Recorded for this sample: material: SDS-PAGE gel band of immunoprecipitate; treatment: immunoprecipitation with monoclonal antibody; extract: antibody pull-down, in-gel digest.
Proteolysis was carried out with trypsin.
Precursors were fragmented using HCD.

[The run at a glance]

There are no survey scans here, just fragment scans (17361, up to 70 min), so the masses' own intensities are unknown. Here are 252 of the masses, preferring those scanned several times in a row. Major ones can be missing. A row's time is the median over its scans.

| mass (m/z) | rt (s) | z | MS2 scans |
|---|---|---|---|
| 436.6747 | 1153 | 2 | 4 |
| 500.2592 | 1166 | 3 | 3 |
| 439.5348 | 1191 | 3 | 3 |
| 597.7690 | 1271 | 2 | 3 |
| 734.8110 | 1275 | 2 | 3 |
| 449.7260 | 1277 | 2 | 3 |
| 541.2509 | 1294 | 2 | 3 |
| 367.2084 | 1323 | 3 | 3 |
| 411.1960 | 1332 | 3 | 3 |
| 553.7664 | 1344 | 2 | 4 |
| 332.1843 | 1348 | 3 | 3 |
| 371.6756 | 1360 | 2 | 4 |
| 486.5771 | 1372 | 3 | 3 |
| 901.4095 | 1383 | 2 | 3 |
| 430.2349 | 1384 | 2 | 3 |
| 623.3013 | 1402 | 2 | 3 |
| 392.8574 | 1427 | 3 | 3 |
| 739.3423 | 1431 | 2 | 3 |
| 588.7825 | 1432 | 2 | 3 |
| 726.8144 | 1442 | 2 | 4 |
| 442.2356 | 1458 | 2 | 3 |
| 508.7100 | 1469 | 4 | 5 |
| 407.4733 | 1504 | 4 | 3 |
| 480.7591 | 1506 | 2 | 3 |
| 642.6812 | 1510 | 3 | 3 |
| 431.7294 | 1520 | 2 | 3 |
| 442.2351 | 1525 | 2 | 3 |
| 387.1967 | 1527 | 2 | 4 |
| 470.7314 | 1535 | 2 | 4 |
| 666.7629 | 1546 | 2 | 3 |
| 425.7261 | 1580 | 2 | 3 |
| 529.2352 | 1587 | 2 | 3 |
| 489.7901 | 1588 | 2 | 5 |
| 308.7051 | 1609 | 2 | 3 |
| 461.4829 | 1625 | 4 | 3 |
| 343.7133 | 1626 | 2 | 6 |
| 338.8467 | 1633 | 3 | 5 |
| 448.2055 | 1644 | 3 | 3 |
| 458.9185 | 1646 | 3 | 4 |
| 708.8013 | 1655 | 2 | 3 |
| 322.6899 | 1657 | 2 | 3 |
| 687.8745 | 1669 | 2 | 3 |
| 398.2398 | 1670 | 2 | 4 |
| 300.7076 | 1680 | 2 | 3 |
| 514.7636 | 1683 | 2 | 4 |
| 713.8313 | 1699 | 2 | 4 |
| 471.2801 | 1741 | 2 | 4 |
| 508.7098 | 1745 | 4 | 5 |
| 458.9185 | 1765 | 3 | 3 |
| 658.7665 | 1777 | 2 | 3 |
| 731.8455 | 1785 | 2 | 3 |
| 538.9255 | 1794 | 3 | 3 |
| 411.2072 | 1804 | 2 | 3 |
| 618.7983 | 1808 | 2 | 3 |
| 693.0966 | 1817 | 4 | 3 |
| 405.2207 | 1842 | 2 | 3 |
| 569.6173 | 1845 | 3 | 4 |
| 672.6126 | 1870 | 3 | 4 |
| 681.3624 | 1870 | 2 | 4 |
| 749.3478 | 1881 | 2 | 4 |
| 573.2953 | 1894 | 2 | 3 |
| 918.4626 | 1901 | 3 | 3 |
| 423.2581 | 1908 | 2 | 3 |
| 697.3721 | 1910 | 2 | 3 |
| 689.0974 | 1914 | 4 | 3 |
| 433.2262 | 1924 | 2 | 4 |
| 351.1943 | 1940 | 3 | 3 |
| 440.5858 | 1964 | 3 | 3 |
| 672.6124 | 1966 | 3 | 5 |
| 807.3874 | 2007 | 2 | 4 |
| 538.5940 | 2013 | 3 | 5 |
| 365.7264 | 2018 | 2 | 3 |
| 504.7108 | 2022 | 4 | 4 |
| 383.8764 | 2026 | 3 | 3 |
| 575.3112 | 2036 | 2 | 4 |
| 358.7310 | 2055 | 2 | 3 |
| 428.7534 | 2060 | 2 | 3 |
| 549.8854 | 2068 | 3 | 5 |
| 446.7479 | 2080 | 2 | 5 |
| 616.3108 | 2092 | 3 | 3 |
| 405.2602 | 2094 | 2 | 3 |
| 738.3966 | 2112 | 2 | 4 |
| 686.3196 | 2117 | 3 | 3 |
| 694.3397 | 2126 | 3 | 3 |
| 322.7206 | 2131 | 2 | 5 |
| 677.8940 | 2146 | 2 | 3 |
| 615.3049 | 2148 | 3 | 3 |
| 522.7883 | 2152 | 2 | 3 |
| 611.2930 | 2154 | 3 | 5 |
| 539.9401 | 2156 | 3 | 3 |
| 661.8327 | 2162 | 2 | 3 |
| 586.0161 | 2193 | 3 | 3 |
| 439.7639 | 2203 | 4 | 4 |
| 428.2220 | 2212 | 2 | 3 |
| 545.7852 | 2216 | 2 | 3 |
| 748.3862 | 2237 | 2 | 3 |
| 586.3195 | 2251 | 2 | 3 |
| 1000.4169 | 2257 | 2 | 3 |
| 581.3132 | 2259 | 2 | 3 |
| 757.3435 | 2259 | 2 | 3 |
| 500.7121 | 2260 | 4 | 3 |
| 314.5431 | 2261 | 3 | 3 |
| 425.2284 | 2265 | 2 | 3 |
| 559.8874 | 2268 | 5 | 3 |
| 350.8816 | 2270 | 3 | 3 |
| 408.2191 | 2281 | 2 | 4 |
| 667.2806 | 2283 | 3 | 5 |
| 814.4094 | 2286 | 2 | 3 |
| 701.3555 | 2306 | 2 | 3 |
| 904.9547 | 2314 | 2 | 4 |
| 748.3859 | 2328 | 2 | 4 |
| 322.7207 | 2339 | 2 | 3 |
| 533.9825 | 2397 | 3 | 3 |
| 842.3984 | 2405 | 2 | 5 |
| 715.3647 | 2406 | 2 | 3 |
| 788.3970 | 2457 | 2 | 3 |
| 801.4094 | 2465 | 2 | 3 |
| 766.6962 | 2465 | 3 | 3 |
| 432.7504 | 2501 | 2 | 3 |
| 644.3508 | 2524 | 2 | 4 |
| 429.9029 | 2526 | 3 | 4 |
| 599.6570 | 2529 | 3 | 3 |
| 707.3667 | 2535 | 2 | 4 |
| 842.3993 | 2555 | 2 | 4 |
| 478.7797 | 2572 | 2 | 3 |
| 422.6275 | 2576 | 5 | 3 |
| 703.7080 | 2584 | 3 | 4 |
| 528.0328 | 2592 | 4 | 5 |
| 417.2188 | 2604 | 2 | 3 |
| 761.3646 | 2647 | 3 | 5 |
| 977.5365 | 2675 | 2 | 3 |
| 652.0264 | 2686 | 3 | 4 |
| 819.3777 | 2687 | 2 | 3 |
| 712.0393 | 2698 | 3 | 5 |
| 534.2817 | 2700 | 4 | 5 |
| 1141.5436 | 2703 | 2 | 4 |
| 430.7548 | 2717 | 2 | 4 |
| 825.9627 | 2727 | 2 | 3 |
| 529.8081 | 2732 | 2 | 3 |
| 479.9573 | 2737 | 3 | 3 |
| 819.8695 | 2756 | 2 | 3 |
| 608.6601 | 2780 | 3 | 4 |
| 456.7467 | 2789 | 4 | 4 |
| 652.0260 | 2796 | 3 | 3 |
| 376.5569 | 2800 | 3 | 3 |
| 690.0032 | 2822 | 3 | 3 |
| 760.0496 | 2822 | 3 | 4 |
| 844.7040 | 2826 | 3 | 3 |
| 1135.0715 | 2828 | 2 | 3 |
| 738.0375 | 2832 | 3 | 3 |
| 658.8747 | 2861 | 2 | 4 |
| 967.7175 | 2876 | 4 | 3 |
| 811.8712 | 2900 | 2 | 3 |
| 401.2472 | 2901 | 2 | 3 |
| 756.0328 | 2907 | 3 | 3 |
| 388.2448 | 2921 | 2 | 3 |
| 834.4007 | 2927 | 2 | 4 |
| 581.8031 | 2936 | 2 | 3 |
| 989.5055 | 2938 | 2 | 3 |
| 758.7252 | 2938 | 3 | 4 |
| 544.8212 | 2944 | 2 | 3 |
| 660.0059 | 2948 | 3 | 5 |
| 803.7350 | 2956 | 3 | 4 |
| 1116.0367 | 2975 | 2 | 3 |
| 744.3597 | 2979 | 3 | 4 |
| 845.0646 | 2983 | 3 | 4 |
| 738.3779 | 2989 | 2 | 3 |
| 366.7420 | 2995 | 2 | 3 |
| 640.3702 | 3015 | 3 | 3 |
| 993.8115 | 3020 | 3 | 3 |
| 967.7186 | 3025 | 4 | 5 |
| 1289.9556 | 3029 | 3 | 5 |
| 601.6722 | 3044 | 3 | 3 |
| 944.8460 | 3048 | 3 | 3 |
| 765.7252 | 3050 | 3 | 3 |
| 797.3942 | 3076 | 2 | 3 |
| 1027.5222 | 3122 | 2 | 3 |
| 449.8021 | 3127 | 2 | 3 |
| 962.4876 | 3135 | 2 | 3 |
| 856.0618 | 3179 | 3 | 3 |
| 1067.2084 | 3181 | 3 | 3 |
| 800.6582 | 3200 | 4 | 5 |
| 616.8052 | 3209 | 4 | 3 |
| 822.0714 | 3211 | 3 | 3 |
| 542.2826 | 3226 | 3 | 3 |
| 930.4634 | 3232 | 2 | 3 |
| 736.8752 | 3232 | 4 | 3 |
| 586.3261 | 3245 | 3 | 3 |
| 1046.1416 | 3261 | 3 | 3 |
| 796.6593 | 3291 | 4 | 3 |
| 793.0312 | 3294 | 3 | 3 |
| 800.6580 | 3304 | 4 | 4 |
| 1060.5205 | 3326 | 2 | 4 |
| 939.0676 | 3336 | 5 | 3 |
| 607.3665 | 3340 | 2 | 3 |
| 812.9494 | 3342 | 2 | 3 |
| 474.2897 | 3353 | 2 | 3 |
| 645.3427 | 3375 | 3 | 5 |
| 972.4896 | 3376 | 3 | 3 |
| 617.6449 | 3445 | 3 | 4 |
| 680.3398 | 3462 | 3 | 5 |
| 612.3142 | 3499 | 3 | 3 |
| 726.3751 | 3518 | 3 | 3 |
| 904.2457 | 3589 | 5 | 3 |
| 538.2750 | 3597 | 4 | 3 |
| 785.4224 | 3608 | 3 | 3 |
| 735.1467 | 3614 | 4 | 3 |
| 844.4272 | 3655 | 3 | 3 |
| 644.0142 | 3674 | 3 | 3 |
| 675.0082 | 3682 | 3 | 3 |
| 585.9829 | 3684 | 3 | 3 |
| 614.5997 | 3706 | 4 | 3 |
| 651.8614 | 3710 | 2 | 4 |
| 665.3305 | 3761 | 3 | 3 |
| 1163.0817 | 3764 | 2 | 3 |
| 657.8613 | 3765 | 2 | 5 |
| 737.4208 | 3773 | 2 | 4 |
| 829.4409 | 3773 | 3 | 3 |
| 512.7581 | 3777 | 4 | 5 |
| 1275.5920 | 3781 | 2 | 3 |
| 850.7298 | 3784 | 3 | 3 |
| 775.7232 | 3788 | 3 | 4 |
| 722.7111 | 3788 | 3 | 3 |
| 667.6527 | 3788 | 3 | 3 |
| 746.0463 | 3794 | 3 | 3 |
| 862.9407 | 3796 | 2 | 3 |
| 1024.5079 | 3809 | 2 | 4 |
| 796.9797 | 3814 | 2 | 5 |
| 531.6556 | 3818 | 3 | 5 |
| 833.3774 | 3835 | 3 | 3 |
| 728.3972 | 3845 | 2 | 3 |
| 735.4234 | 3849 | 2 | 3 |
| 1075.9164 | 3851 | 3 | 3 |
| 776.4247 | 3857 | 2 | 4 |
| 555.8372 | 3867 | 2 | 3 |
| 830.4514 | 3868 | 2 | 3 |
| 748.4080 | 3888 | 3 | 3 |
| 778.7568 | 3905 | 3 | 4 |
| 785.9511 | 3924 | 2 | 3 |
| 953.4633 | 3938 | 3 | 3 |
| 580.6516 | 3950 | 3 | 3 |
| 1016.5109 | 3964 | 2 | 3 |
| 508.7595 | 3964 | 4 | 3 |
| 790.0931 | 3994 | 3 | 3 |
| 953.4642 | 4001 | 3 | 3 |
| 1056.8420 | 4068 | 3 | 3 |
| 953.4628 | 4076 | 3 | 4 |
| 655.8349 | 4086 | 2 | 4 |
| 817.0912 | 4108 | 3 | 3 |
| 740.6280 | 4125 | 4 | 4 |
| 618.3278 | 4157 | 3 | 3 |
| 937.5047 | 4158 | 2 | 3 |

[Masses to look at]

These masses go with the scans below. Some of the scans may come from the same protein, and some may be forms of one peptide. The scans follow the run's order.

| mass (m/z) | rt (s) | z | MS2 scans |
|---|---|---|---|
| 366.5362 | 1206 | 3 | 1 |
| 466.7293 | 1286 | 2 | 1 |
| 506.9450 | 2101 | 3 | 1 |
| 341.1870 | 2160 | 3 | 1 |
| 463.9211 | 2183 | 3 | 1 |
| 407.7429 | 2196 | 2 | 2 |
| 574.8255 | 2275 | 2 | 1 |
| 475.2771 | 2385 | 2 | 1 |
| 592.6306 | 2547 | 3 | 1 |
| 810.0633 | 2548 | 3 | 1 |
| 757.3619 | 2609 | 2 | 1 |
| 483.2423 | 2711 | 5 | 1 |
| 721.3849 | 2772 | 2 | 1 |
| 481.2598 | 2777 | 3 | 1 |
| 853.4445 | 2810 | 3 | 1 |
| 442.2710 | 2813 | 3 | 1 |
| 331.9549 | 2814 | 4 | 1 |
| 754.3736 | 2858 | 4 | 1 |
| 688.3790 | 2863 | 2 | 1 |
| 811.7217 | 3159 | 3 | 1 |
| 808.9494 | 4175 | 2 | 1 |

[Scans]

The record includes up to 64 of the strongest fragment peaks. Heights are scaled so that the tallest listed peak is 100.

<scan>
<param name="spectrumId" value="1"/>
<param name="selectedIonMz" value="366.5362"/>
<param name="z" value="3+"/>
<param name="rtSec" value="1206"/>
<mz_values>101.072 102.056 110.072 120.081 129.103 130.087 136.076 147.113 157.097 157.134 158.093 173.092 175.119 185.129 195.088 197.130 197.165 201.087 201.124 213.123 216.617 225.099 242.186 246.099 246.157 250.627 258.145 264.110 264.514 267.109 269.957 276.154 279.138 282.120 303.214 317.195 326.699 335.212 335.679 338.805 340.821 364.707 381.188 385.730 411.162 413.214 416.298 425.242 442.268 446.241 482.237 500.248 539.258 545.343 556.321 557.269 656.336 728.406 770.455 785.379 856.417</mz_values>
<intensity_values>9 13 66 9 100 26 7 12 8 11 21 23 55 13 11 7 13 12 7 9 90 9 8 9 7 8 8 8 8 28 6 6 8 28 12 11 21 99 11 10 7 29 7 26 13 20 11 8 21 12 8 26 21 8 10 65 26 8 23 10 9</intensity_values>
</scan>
Leading candidate: KLAEVGSHEK
Probability: 99%
From: Membrane-associated tyrosine- and threonine-specific cdc2-inhibitory kinase (PKMYT1, Q99640, Homo sapiens)
Annotation: 147.113 [y1]; 276.154 [y2]; 413.214 [y3]; 500.248 [y4]; 250.627 [y4^2]; 557.269 [y5]; 279.138 [y5^2]; 656.336 [y6]; 785.379 [y7]; 856.417 [y8]; 242.186 [b2]; 442.268 [b4]; 129.103 [y1-H2O]; 130.087 [y1-NH3]; 258.145 [y2-H2O]; 482.237 [y4-H2O]; 539.258 [y5-H2O]; 425.242 [b4-NH3]; 213.123 [b4-NH3^2]; 264.110 [internal-GSH-H2O]; 282.120 [internal-GSH]; 381.188 [internal-VGSH]; 411.162 [internal-GSHE]; 102.056 [imm(E)]; 110.072 [imm(H)]

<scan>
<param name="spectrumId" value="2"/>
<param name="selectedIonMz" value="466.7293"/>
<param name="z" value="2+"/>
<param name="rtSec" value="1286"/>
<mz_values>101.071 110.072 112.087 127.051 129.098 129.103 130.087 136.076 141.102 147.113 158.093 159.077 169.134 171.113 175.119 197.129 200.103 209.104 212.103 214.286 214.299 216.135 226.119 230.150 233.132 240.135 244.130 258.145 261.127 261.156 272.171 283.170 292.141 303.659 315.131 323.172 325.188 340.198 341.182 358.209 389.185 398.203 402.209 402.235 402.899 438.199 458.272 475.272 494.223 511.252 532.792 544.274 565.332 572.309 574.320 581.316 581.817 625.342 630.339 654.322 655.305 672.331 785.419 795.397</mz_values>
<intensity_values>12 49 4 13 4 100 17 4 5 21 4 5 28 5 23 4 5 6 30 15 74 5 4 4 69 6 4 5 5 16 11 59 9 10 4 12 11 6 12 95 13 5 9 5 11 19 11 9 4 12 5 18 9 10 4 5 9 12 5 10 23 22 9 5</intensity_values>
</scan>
Leading candidate: M(ox)LQADPNK
Probability: 99%
From: RNA-splicing ligase RtcB homolog (RTCB, Q9Y3I0, Homo sapiens)
Annotation: 147.113 [y1]; 261.156 [y2]; 358.209 [y3]; 544.274 [y5]; 672.331 [y6]; 785.419 [y7]; 261.127 [b2]; 389.185 [b3]; 129.103 [y1-H2O]; 130.087 [y1-NH3]; 244.130 [y2-NH3]; 340.198 [y3-H2O]; 341.182 [y3-NH3]; 654.322 [y6-H2O]; 655.305 [y6-NH3]; 197.129 [b2-CH4SO]; 325.188 [b3-CH4SO]; 511.252 [b5-CH4SO]; 233.132 [a2]; 315.131 [internal-QAD]; 101.071 [imm(Q)]

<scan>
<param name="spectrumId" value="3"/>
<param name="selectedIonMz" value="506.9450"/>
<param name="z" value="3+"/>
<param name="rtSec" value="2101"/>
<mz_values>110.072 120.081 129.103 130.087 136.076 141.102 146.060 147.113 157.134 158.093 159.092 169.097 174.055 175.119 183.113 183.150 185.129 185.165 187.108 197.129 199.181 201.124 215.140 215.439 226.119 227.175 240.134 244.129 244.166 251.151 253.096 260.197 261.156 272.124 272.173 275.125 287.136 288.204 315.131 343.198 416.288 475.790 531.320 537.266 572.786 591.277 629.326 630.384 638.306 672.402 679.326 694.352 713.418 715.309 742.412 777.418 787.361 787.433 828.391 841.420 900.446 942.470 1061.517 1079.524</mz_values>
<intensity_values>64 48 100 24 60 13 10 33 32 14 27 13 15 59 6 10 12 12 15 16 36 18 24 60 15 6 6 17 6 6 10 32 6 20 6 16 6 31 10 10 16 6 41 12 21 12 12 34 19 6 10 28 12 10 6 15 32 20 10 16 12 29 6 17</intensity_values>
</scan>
Leading candidate: VDKQSALM(ox)VN(deam)GVLK
Probability: 99%
From: SWI/SNF-related matrix-associated actin-dependent regulator of chromatin subfamily A member 4 (SMARCA4, P51532, Homo sapiens)
Annotation: 147.113 [y1]; 260.197 [y2]; 416.288 [y4]; 531.320 [y5]; 630.384 [y6]; 777.418 [y7]; 343.198 [b3]; 629.326 [b6]; 742.412 [b7]; 129.103 [y1-H2O]; 130.087 [y1-NH3]; 713.418 [y7-CH4SO]; 187.108 [a2]

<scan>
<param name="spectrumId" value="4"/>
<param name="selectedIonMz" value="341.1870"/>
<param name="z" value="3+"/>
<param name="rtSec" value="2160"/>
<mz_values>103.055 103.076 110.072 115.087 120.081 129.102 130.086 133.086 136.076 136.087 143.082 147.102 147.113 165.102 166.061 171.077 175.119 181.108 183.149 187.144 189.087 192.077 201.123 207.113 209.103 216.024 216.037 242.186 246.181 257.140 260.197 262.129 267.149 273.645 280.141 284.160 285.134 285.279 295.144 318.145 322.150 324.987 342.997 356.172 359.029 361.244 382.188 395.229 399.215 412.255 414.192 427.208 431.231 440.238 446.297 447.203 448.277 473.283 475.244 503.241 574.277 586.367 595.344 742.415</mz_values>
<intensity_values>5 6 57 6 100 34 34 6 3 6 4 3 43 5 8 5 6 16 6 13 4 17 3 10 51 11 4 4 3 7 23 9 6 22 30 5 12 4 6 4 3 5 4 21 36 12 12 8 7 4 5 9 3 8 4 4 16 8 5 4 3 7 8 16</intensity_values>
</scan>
Leading candidate: AAHFFSTLK
Probability: 99%
From: Acylglycerol kinase, mitochondrial (AGK, Q53H12, Homo sapiens)
Annotation: 147.113 [y1]; 260.197 [y2]; 361.244 [y3]; 448.277 [y4]; 595.344 [y5]; 742.415 [y6]; 440.238 [y7^2]; 143.082 [b2]; 280.141 [b3]; 427.208 [b4]; 574.277 [b5]; 129.102 [y1-H2O]; 130.086 [y1-NH3]; 242.186 [y2-H2O]; 431.231 [y7-H2O^2]; 262.129 [b3-H2O]; 322.150 [b6-H2O^2]; 115.087 [a2]; 399.215 [a4]; 171.077 [internal-ST-H2O]; 181.108 [internal-AH-CO]; 189.087 [internal-ST]; 209.103 [internal-AH]; 257.140 [internal-HF-CO]; 267.149 [internal-FF-CO]; 285.134 [internal-HF]; 295.144 [internal-FF]; 356.172 [internal-AHF]; 503.241 [internal-AHFF]; 110.072 [imm(H)]; 120.081 [imm(F)]

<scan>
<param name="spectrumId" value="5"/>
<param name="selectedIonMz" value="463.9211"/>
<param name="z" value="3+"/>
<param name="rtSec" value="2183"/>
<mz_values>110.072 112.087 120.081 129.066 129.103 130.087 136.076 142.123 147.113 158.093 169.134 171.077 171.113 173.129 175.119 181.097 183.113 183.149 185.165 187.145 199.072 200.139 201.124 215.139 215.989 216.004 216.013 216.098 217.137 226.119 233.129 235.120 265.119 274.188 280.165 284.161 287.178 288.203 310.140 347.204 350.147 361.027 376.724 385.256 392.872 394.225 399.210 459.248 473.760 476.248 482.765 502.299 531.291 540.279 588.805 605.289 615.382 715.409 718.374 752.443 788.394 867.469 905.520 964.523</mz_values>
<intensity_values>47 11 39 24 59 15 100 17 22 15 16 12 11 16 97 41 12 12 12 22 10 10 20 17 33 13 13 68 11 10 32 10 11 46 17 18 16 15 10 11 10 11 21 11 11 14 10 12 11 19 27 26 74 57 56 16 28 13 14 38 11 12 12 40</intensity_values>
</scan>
Leading candidate: TNLPPDHLVEVR
Probability: 99%
From: Oxysterol-binding protein-related protein 11 (OSBPL11, Q9BXB4, Homo sapiens)
Annotation: 175.119 [y1]; 274.188 [y2]; 502.299 [y4]; 615.382 [y5]; 752.443 [y6]; 376.724 [y6^2]; 867.469 [y7]; 964.523 [y8]; 482.765 [y8^2]; 531.291 [y9^2]; 216.098 [b2]; 158.093 [y1-NH3]; 473.760 [y8-H2O^2]; 199.072 [b2-NH3]; 310.140 [internal-PPD]; 350.147 [internal-PDH]; 110.072 [imm(H)]; 112.087 [imm(R-NH3)]

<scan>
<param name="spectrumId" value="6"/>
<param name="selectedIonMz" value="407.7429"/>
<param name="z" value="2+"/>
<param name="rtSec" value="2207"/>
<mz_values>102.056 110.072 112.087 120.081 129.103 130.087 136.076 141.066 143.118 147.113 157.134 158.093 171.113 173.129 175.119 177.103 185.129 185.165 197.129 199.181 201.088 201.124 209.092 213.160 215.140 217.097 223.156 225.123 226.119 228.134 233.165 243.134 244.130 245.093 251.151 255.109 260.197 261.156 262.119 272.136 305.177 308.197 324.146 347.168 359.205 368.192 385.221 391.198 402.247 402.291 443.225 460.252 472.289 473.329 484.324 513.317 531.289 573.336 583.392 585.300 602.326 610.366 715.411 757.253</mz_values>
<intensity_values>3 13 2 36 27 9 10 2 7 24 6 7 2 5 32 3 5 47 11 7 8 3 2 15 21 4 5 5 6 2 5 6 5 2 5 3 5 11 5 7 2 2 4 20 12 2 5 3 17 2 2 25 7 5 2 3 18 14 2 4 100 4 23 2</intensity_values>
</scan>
Leading candidate: VLAELNR
Probability: 90%
From: Ribosomal oxygenase 1 (RIOX1, Q9H6W3, Homo sapiens)
Annotation: 175.119 [y1]; 402.247 [y3]; 531.289 [y4]; 602.326 [y5]; 715.411 [y6]; 213.160 [b2]; 158.093 [y1-NH3]; 272.136 [y2-NH3]; 385.221 [y3-NH3]; 585.300 [y5-NH3]; 185.165 [a2]; 157.134 [internal-LA-CO]; 185.129 [internal-LA]; 201.088 [internal-AE]; 215.140 [internal-EL-CO]; 225.123 [internal-EL-H2O]; 228.134 [internal-LN]; 243.134 [internal-EL]; 102.056 [imm(E)]; 112.087 [imm(R-NH3)]

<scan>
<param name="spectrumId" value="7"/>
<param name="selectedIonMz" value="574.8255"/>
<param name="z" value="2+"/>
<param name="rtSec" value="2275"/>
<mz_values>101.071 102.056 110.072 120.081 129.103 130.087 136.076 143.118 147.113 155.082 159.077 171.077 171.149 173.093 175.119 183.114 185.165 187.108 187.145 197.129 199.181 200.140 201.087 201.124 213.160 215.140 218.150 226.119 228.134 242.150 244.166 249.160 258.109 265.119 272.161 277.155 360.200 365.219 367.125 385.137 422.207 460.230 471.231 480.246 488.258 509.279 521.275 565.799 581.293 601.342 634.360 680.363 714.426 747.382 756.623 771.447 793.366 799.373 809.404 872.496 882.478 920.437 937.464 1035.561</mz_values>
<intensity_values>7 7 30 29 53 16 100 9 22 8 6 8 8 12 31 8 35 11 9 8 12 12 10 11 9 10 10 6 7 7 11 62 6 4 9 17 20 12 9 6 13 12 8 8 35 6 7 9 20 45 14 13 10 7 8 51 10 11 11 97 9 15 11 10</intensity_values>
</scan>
Leading candidate: LYTGLIQGQR
Probability: 99%
From: Methylmalonic aciduria type A protein, mitochondrial (MMAA, Q8IVH4, Homo sapiens)
Annotation: 175.119 [y1]; 360.200 [y3]; 488.258 [y4]; 601.342 [y5]; 714.426 [y6]; 771.447 [y7]; 872.496 [y8]; 1035.561 [y9]; 277.155 [b2]; 471.231 [y4-NH3]; 509.279 [y9-H2O^2]; 249.160 [a2]; 159.077 [internal-TG]; 242.150 [internal-IQ]; 265.119 [internal-YT]; 272.161 [internal-TGL]; 101.071 [imm(Q)]; 136.076 [imm(Y)]

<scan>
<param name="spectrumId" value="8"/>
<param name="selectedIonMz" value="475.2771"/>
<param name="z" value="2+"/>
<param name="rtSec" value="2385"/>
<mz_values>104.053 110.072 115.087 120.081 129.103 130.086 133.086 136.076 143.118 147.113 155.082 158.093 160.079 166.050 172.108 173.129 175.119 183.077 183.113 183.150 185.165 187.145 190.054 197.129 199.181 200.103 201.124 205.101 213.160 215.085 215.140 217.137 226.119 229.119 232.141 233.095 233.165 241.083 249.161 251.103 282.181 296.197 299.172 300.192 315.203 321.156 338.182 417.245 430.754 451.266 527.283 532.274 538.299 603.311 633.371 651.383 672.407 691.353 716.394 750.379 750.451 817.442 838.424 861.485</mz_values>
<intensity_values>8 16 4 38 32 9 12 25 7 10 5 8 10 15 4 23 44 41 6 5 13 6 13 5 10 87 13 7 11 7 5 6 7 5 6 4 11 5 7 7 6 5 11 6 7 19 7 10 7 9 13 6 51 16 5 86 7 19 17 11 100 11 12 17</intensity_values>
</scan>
Leading candidate: AQVLSLYR
Probability: 95%
Other candidates: AQVISLYR (5%)
I/L variants: identical fragment masses.
From: LYR motif-containing protein 4 (LYRM4, Q9HD34, Homo sapiens)
Annotation, taking the likeliest candidate: 175.119 [y1]; 338.182 [y2]; 451.266 [y3]; 538.299 [y4]; 651.383 [y5]; 750.451 [y6]; 200.103 [b2]; 299.172 [b3]; 158.093 [y1-NH3]; 321.156 [y2-NH3]; 633.371 [y5-H2O]; 861.485 [y7-NH3]; 430.754 [y7-H2O^2]; 183.077 [b2-NH3]; 172.108 [a2]; 173.129 [internal-LS-CO]; 183.113 [internal-LS-H2O]; 185.165 [internal-VL-CO]; 201.124 [internal-LS]; 213.160 [internal-VL]; 282.181 [internal-VLS-H2O]; 300.192 [internal-VLS]; 136.076 [imm(Y)]

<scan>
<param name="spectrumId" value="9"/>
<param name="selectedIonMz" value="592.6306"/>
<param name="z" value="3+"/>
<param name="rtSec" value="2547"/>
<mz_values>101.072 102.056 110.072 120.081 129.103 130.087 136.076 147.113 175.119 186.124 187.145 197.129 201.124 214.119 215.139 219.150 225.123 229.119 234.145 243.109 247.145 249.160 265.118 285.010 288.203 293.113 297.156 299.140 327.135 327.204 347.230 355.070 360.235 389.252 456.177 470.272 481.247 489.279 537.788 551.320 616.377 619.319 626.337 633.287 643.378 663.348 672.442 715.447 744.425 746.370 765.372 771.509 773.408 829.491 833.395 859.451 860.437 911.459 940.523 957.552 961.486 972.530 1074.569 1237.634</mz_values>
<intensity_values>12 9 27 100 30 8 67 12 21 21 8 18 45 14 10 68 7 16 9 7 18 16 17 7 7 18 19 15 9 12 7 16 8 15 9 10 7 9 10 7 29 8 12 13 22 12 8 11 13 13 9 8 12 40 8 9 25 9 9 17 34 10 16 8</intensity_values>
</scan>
Leading candidate: FVEYYLTSFHEGRK
Probability: 99%
From: Oxysterol-binding protein-related protein 11 (OSBPL11, Q9BXB4, Homo sapiens)
Annotation: 147.113 [y1]; 360.235 [y3]; 489.279 [y4]; 626.337 [y5]; 773.408 [y6]; 860.437 [y7]; 961.486 [y8]; 481.247 [y8^2]; 1074.569 [y9]; 537.788 [y9^2]; 1237.634 [y10]; 619.319 [y10^2]; 765.372 [y12^2]; 247.145 [b2]; 129.103 [y1-H2O]; 130.087 [y1-NH3]; 219.150 [a2]; 187.145 [internal-LT-CO]; 197.129 [internal-LT-H2O]; 201.124 [internal-VE-CO]; 215.139 [internal-LT]; 229.119 [internal-VE]; 265.118 [internal-EY-CO]; 293.113 [internal-EY]; 299.140 [internal-YY-CO]; 327.135 [internal-YY]; 456.177 [internal-EYY]; 102.056 [imm(E)]; 110.072 [imm(H)]; 120.081 [imm(F)]; 136.076 [imm(Y)]
Likely also present: NVLLLGEDGAGK (2+), giving 214.119 [b2]; 327.204 [b3]; 633.287 [y7]; 746.370 [y8]; 859.451 [y9]; 972.530 [y10]

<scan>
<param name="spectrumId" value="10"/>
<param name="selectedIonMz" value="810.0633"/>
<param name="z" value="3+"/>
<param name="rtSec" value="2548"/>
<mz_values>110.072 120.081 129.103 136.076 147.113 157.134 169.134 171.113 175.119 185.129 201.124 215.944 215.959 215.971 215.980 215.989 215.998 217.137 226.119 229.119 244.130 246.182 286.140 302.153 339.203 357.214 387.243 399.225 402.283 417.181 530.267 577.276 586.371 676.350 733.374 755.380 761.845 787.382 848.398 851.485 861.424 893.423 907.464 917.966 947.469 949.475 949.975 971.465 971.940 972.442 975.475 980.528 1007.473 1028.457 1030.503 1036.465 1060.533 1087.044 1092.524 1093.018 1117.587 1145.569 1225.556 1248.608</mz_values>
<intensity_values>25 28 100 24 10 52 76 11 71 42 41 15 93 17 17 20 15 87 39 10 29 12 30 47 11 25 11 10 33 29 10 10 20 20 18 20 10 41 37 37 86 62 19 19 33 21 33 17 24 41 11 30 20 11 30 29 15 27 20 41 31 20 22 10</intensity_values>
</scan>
Leading candidate: IMGLDLPDGGHLTHGYM(ox)SDVKR
Probability: 90%
From: Serine hydroxymethyltransferase, mitochondrial (SHMT2, P34897, Homo sapiens)
Annotation: 175.119 [y1]; 402.283 [y3]; 971.465 [y8]; 787.382 [y14^2]; 893.423 [y16^2]; 1007.473 [y18^2]; 1092.524 [y20^2]; 302.153 [b3]; 530.267 [b5]; 733.374 [y6-H2O]; 907.464 [y8-CH4SO]; 1145.569 [y10-CH4SO]; 755.380 [y14-CH4SO^2]; 861.424 [y16-CH4SO^2]; 975.475 [y18-CH4SO^2]; 1060.533 [y20-CH4SO^2]; 217.137 [a2]; 286.140 [internal-GLD]; 399.225 [internal-GLDL]; 417.181 [internal-MGLD]; 577.276 [internal-PDGGHL]; 110.072 [imm(H)]; 136.076 [imm(Y)]; 1093.018 [y20^2 13C]

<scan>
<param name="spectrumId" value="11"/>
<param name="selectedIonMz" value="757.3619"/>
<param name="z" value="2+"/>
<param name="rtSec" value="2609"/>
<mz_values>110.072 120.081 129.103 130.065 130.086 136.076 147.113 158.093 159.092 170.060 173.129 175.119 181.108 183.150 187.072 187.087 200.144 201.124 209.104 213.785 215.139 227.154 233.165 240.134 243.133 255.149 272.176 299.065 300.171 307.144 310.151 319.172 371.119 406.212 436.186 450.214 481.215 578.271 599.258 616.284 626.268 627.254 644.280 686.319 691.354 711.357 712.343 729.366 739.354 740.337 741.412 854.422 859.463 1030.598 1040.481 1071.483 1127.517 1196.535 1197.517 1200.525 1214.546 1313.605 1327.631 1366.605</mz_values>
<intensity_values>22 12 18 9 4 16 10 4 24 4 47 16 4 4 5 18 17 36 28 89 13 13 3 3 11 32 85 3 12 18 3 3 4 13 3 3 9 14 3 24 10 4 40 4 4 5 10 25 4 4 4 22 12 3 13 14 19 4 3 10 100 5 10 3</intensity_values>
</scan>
Leading candidate: WISSGEYIQMSGR
Probability: 99%
From: Exosome RNA helicase MTR4 (MTREX, P42285, Homo sapiens)
Annotation: 175.119 [y1]; 319.172 [y3]; 450.214 [y4]; 578.271 [y5]; 691.354 [y6]; 854.422 [y7]; 1040.481 [y9]; 1127.517 [y10]; 1214.546 [y11]; 1327.631 [y12]; 300.171 [b2]; 158.093 [y1-NH3]; 1196.535 [y11-H2O]; 1197.517 [y11-NH3]; 599.258 [y11-NH3^2]; 272.176 [a2]; 136.076 [imm(Y)]; 159.092 [imm(W)]

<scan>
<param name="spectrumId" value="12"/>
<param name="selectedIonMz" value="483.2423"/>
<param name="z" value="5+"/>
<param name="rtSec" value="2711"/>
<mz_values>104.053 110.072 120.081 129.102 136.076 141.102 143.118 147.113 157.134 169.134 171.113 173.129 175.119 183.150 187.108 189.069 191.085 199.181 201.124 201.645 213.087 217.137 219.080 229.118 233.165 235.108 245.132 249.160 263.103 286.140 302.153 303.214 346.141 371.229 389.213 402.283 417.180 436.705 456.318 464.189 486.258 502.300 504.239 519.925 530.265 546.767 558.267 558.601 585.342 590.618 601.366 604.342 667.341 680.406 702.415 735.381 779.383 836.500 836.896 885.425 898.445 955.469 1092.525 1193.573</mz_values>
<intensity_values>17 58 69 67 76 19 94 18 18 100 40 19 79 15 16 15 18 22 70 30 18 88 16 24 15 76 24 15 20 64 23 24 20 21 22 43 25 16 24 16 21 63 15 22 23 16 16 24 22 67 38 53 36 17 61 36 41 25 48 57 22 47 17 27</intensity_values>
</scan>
Compared with scan 10, the neutral mass is about 15.99 Da lighter. Recurring here: that scan's b3, b5, y1 and y3. Moved by the same mass, divided by the ion's charge: that scan's y8 to 955.469, y14^2 to 779.383, y16^2 to 885.425.
Leading candidate: IMGLDLPDGGHLTHGYMSDVKR
Probability: 99%
From: Serine hydroxymethyltransferase, mitochondrial (SHMT2, P34897, Homo sapiens)
Annotation: 175.119 [y1]; 303.214 [y2]; 402.283 [y3]; 201.645 [y3^2]; 604.342 [y5]; 735.381 [y6]; 898.445 [y7]; 955.469 [y8]; 1092.525 [y9]; 546.767 [y9^2]; 1193.573 [y10]; 779.383 [y14^2]; 519.925 [y14^3]; 836.896 [y15^2]; 558.267 [y15^3]; 885.425 [y16^2]; 590.618 [y16^3]; 245.132 [b2]; 302.153 [b3]; 530.265 [b5]; 217.137 [a2]; 143.118 [internal-GL-CO]; 171.113 [internal-GL]; 189.069 [internal-MG]; 191.085 [internal-MS-CO]; 201.124 [internal-LD-CO]; 213.087 [internal-PD]; 219.080 [internal-MS]; 229.118 [internal-LD]; 286.140 [internal-GLD]; 417.180 [internal-MGLD]; 464.189 [internal-PDGGH]; 104.053 [imm(M)]; 110.072 [imm(H)]; 136.076 [imm(Y)]; 558.601 [y15^3 13C]

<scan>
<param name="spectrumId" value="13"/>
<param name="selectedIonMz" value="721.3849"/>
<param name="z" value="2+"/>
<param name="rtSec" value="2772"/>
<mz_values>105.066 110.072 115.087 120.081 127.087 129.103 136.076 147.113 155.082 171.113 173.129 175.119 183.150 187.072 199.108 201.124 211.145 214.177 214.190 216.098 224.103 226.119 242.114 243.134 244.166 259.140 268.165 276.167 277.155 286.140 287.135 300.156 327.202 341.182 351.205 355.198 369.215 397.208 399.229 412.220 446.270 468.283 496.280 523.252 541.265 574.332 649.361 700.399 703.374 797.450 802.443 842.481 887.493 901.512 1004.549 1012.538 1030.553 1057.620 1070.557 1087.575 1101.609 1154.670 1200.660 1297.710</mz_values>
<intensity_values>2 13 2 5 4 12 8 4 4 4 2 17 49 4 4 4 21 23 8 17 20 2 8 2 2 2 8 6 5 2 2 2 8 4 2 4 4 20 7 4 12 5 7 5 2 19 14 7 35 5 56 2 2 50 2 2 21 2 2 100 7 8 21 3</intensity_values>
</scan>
Leading candidate: GSPLGEVVEQGITR
Probability: 99%
From: Small ribosomal subunit protein mS29 (DAP3, P51398, Homo sapiens)
Annotation: 175.119 [y1]; 276.167 [y2]; 446.270 [y4]; 574.332 [y5]; 703.374 [y6]; 802.443 [y7]; 901.512 [y8]; 1030.553 [y9]; 1087.575 [y10]; 1200.660 [y11]; 1297.710 [y12]; 649.361 [y12^2]; 242.114 [b3]; 355.198 [b4]; 412.220 [b5]; 541.265 [b6]; 259.140 [y2-NH3]; 1012.538 [y9-H2O]; 1070.557 [y10-NH3]; 224.103 [b3-H2O]; 523.252 [b6-H2O]; 327.202 [a4]; 171.113 [internal-LG]; 183.150 [internal-PL-CO]; 187.072 [internal-GE]; 211.145 [internal-PL]; 268.165 [internal-PLG]; 286.140 [internal-GEV]; 300.156 [internal-LGE]; 397.208 [internal-PLGE]; 496.280 [internal-PLGEV]

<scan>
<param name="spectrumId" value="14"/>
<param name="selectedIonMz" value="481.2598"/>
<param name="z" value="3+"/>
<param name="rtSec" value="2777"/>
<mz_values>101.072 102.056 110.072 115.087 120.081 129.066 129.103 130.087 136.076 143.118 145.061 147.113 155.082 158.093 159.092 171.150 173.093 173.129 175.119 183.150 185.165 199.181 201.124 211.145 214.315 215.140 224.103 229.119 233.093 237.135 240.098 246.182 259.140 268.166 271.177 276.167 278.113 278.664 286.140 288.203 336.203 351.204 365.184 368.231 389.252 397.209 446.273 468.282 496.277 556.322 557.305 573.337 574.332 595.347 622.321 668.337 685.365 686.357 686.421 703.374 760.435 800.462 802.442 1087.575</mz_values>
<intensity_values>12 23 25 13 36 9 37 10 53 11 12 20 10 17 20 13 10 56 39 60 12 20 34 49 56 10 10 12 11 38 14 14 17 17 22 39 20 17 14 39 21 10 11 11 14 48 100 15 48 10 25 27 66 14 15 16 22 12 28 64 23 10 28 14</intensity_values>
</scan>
The same neutral mass as scan 13, at another charge and at about the same time. Shared peaks include scan 13's y1, y2, y4, y5, y6, y7 and y10.
Leading candidate: GSPLGEVVEQGITR
Probability: 99%
From: Small ribosomal subunit protein mS29 (DAP3, P51398, Homo sapiens)
Annotation: 175.119 [y1]; 276.167 [y2]; 389.252 [y3]; 446.273 [y4]; 574.332 [y5]; 703.374 [y6]; 802.442 [y7]; 1087.575 [y10]; 145.061 [b2]; 158.093 [y1-NH3]; 259.140 [y2-NH3]; 556.322 [y5-H2O]; 557.305 [y5-NH3]; 278.664 [y5-H2O^2]; 685.365 [y6-H2O]; 224.103 [b3-H2O]; 622.321 [b7-H2O]; 268.166 [internal-PLG]; 286.140 [internal-GEV]; 397.209 [internal-PLGE]; 496.277 [internal-PLGEV]; 595.347 [internal-PLGEVV]; 101.072 [imm(Q)]; 102.056 [imm(E)]

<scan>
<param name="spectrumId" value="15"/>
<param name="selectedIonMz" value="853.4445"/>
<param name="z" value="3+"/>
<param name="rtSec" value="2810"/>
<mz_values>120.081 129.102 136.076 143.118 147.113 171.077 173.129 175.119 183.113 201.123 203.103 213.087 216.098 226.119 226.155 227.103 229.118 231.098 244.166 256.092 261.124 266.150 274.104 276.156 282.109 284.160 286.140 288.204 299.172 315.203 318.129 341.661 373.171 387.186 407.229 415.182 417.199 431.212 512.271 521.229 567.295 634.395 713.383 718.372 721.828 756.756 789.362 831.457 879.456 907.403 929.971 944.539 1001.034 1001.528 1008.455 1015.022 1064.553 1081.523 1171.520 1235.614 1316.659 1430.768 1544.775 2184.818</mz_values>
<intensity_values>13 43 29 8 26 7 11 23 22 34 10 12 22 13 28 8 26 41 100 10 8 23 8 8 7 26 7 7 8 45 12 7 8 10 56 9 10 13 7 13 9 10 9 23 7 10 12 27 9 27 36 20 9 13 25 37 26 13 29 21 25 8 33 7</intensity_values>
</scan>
Leading candidate: ISTEVGITNVDLS(fo)TVDKDQSIAPK
Probability: 25%
Other candidates: ISTEVGITNVDLST(fo)VDKDQSIAPK (10%); none of these (65%)
The peaks do not settle the modification site.
From: Dolichyl-diphosphooligosaccharide--protein glycosyltransferase subunit 2 (RPN2, P04844, Homo sapiens), if the peptide is right
Annotation, taking the likeliest candidate: 147.113 [y1]; 244.166 [y2]; 315.203 [y3]; 1001.528 [y9]; 1316.659 [y12]; 1544.775 [y14]; 879.456 [y16^2]; 929.971 [y17^2]; 1015.022 [y19^2]; 1064.553 [y20^2]; 201.123 [b2]; 431.212 [b4]; 129.102 [y1-H2O]; 226.155 [y2-H2O]; 183.113 [b2-H2O]; 284.160 [b3-H2O]; 512.271 [b5-H2O]; 173.129 [a2]; 286.140 [internal-EVG]; 318.129 [internal-STE]; 387.186 [internal-TEVG]; 417.199 [internal-STEV]

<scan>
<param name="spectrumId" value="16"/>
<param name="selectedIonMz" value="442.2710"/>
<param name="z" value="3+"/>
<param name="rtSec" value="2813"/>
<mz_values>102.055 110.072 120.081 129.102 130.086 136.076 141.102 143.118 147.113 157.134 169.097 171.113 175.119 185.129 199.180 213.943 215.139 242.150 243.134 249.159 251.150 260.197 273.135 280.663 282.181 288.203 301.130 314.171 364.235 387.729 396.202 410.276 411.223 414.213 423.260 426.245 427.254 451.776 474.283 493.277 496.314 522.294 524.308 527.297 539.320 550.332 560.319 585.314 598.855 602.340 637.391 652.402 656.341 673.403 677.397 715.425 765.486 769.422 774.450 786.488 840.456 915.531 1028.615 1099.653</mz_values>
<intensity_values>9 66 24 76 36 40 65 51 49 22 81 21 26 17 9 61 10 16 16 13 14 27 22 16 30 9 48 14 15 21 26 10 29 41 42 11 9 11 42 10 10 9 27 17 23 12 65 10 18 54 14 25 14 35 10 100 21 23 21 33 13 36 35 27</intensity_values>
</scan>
Leading candidate: KPALELLHYLK
Probability: 99%
From: Small ribosomal subunit protein mS29 (DAP3, P51398, Homo sapiens)
Annotation: 147.113 [y1]; 260.197 [y2]; 423.260 [y3]; 560.319 [y4]; 280.663 [y4^2]; 673.403 [y5]; 786.488 [y6]; 915.531 [y7]; 1028.615 [y8]; 1099.653 [y9]; 550.332 [y9^2]; 598.855 [y10^2]; 410.276 [b4]; 539.320 [b5]; 652.402 [b6]; 765.486 [b7]; 451.776 [b8^2]; 129.102 [y1-H2O]; 130.086 [y1-NH3]; 522.294 [b5-NH3]; 524.308 [b9-H2O^2]; 282.181 [internal-PAL]; 314.171 [internal-ALE]; 364.235 [internal-LLH]; 411.223 [internal-PALE]; 414.213 [internal-LHY]; 427.254 [internal-ALEL]; 493.277 [internal-ELLH]; 527.297 [internal-LLHY]; 637.391 [internal-PALELL]; 102.055 [imm(E)]; 110.072 [imm(H)]; 136.076 [imm(Y)]

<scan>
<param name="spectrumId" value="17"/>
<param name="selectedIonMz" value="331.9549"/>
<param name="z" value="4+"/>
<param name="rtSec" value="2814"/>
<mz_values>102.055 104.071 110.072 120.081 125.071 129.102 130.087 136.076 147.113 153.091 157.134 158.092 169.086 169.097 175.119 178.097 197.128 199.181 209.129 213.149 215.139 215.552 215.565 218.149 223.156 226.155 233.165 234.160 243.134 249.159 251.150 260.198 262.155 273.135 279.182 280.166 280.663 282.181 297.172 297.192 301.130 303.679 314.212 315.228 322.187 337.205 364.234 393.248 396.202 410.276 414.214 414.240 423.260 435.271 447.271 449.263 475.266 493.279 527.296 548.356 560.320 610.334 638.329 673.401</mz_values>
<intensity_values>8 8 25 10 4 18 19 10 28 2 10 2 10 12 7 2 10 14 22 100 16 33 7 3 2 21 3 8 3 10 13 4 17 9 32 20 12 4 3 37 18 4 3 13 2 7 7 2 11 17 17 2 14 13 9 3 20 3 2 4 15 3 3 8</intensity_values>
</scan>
The same neutral mass as scan 16, at another charge and at about the same time. The peaks in common include scan 16's b4, y1, y2, y3, y4, y4^2 and y5.
Leading candidate: KPALELLHYLK
Probability: 99%
From: Small ribosomal subunit protein mS29 (DAP3, P51398, Homo sapiens)
Annotation: 147.113 [y1]; 260.198 [y2]; 423.260 [y3]; 560.320 [y4]; 280.663 [y4^2]; 673.401 [y5]; 337.205 [y5^2]; 226.155 [b2]; 297.192 [b3]; 410.276 [b4]; 129.102 [y1-H2O]; 130.087 [y1-NH3]; 449.263 [y7-H2O^2]; 209.129 [b2-NH3]; 279.182 [b3-H2O]; 280.166 [b3-NH3]; 393.248 [b4-NH3]; 197.128 [b4-NH3^2]; 282.181 [internal-PAL]; 364.234 [internal-LLH]; 414.214 [internal-LHY]; 493.279 [internal-ELLH]; 527.296 [internal-LLHY]; 102.055 [imm(E)]; 110.072 [imm(H)]; 136.076 [imm(Y)]

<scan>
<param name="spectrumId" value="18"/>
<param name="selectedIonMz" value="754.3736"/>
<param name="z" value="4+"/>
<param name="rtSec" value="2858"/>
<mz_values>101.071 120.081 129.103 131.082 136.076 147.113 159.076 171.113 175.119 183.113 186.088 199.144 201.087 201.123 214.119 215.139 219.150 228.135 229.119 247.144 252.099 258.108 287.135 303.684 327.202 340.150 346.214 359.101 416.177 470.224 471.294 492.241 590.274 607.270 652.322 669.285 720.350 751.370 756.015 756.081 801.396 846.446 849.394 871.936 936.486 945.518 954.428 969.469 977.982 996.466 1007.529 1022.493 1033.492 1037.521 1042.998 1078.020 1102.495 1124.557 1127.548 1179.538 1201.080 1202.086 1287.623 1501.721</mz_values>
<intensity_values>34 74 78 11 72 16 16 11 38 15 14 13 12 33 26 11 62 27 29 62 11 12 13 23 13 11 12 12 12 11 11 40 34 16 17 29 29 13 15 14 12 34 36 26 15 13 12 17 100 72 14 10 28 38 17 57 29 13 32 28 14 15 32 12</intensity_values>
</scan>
Leading candidate: TGQEVVFVAEPDNKNVYKFELDTSER
Probability: 99%
From: Dolichyl-diphosphooligosaccharide--protein glycosyltransferase subunit 2 (RPN2, P04844, Homo sapiens)
Annotation: 175.119 [y1]; 492.241 [y4]; 607.270 [y5]; 720.350 [y6]; 849.394 [y7]; 996.466 [y8]; 1124.557 [y9]; 1287.623 [y10]; 871.936 [y14^2]; 977.982 [y16^2]; 652.322 [y16^3]; 1078.020 [y18^2]; 1127.548 [y19^2]; 1201.080 [y20^2]; 159.076 [b2]; 287.135 [b3]; 416.177 [b4]; 969.469 [y16-NH3^2]; 1033.492 [y17-H2O^2]; 131.082 [a2]; 171.113 [internal-VA]; 186.088 [internal-GQ]; 199.144 [internal-VV]; 201.087 [internal-AE]; 201.123 [internal-EV-CO]; 214.119 [internal-NV]; 219.150 [internal-VF-CO]; 229.119 [internal-EV]; 247.144 [internal-VF]; 258.108 [internal-QE]; 346.214 [internal-VVF]; 101.071 [imm(Q)]; 120.081 [imm(F)]; 136.076 [imm(Y)]

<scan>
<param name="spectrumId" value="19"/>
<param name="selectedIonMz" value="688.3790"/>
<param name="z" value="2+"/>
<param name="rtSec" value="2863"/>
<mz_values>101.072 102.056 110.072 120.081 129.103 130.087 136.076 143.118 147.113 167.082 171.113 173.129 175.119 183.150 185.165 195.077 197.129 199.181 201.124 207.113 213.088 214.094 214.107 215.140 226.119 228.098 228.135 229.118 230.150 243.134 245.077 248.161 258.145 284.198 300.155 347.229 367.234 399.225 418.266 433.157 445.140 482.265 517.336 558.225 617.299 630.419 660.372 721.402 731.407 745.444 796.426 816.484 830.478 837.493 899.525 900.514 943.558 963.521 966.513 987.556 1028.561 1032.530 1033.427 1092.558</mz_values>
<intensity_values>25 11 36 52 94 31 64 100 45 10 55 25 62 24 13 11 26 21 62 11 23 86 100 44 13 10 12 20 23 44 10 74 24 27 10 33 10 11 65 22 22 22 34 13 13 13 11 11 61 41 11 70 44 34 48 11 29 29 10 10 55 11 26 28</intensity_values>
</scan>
Leading candidate: GIIEM(ox)ADLVAVTK
Probability: 99%
From: Methylmalonic aciduria type A protein, mitochondrial (MMAA, Q8IVH4, Homo sapiens)
Annotation: 147.113 [y1]; 248.161 [y2]; 347.229 [y3]; 418.266 [y4]; 517.336 [y5]; 630.419 [y6]; 745.444 [y7]; 816.484 [y8]; 963.521 [y9]; 482.265 [y9^2]; 1092.558 [y10]; 171.113 [b2]; 284.198 [b3]; 129.103 [y1-H2O]; 130.087 [y1-NH3]; 230.150 [y2-H2O]; 899.525 [y9-CH4SO]; 1028.561 [y10-CH4SO]; 143.118 [a2]; 300.155 [internal-ADL]; 399.225 [internal-ADLV]; 102.056 [imm(E)]

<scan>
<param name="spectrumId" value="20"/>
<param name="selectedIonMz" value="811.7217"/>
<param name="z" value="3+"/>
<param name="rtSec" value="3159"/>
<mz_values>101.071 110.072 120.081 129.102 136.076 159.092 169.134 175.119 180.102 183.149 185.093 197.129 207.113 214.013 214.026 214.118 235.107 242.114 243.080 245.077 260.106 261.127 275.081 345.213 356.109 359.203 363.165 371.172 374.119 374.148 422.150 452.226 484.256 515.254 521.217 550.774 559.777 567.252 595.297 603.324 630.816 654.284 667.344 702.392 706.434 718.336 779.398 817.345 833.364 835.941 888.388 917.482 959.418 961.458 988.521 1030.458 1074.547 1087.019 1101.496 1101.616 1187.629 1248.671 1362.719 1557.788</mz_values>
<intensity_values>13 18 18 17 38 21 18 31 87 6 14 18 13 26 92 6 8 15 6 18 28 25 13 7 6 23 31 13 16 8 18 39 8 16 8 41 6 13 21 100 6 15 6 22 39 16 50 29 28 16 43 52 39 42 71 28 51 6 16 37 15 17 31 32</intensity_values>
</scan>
Leading candidate: LM(ox)EEDELPSWIIKDDAEVER
Probability: 45%
Other candidates: LM(ox)EEDELPSWILKDDAEVER (45%)
I/L variants: identical fragment masses.
From: SWI/SNF-related matrix-associated actin-dependent regulator of chromatin subfamily A member 4 (SMARCA4, P51532, Homo sapiens) (or a close relative)
Annotation, taking the likeliest candidate: 175.119 [y1]; 718.336 [y6]; 833.364 [y7]; 961.458 [y8]; 1074.547 [y9]; 1187.629 [y10]; 1557.788 [y13]; 779.398 [y13^2]; 835.941 [y14^2]; 1087.019 [y18^2]; 261.127 [b2]; 197.129 [b2-CH4SO]; 356.109 [internal-EED-H2O]; 371.172 [internal-PSW]; 374.119 [internal-EED]; 484.256 [internal-LPSW]; 159.092 [imm(W)]

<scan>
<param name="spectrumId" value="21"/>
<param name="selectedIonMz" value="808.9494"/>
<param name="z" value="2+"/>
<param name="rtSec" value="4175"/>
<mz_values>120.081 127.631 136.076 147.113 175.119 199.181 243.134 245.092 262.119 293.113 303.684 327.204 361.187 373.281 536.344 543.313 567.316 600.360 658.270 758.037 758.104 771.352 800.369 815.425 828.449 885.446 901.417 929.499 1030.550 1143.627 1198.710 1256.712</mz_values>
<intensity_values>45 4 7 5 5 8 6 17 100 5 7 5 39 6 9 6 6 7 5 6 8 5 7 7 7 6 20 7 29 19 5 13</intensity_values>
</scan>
Leading candidate: FNVLLTTYEYIIK
Probability: 50%
Other candidates: FNVLITTYEYIIK (50%)
I/L variants: identical fragment masses.
From: SWI/SNF-related matrix-associated actin-dependent regulator of chromatin subfamily A member 4 (SMARCA4, P51532, Homo sapiens) (or a close relative)
Annotation, taking the likeliest candidate: 147.113 [y1]; 373.281 [y3]; 536.344 [y4]; 828.449 [y6]; 929.499 [y7]; 1030.550 [y8]; 1143.627 [y9]; 1256.712 [y10]; 262.119 [b2]; 361.187 [b3]; 245.092 [b2-NH3]; 293.113 [internal-YE]; 327.204 [internal-NVL]; 120.081 [imm(F)]; 136.076 [imm(Y)]

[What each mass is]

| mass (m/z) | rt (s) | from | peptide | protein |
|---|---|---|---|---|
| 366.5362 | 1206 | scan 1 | KLAEVGSHEK | PKMYT1 |
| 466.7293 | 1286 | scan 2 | M(ox)LQADPNK | RTCB |
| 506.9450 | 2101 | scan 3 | VDKQSALM(ox)VN(deam)GVLK | SMARCA4 |
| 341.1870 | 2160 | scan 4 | AAHFFSTLK | AGK |
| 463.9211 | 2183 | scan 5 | TNLPPDHLVEVR | OSBPL11 |
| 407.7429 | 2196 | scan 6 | VLAELNR | RIOX1 |
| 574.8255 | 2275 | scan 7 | LYTGLIQGQR | MMAA |
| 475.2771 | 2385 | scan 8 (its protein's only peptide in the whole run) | AQVLSLYR | LYRM4 (rests on one peptide) |
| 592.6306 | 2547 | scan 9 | FVEYYLTSFHEGRK | OSBPL11 |
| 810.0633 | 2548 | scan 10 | IMGLDLPDGGHLTHGYM(ox)SDVKR | SHMT2 |
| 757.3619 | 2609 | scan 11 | WISSGEYIQMSGR | MTREX |
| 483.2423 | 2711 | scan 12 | IMGLDLPDGGHLTHGYMSDVKR | SHMT2 |
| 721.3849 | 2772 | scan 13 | GSPLGEVVEQGITR | DAP3 |
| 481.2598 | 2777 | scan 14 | GSPLGEVVEQGITR | DAP3 |
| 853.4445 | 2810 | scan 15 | ISTEVGITNVDLS(fo)TVDKDQSIAPK (only a guess) | RPN2, if the peptide is right |
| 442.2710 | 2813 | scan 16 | KPALELLHYLK | DAP3 |
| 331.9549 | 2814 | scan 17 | KPALELLHYLK | DAP3 |
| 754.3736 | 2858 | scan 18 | TGQEVVFVAEPDNKNVYKFELDTSER | RPN2 |
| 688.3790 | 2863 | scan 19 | GIIEM(ox)ADLVAVTK | MMAA |
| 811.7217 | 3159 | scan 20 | LM(ox)EEDELPSWIIKDDAEVER (I or L uncertain) | SMARCA4 (or a close relative) |
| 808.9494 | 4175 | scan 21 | FNVLLTTYEYIIK (I or L uncertain) | SMARCA4 (or a close relative) |

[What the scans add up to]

- Scans 3, 20 and 21: 3 peptides of SWI/SNF-related matrix-associated actin-dependent regulator of chromatin subfamily A member 4 (SMARCA4, P51532, Homo sapiens). These scans cover residues 742-755, 853-865 and 1337-1356 of its 1647 residues. 2 of the peptides could also come from a close relative.
- Scans 5 and 9: 2 peptides of Oxysterol-binding protein-related protein 11 (OSBPL11, Q9BXB4, Homo sapiens). These scans cover residues 210-221 and 428-441 of its 747 residues.
- Scans 7 and 19: 2 peptides of Methylmalonic aciduria type A protein, mitochondrial (MMAA, Q8IVH4, Homo sapiens). These scans cover residues 89-98 and 278-290 of its 418 residues.
- Scans 13, 14, 16 and 17: 2 peptides of Small ribosomal subunit protein mS29 (DAP3, P51398, Homo sapiens). These scans cover residues 103-113 and 219-232 of its 398 residues.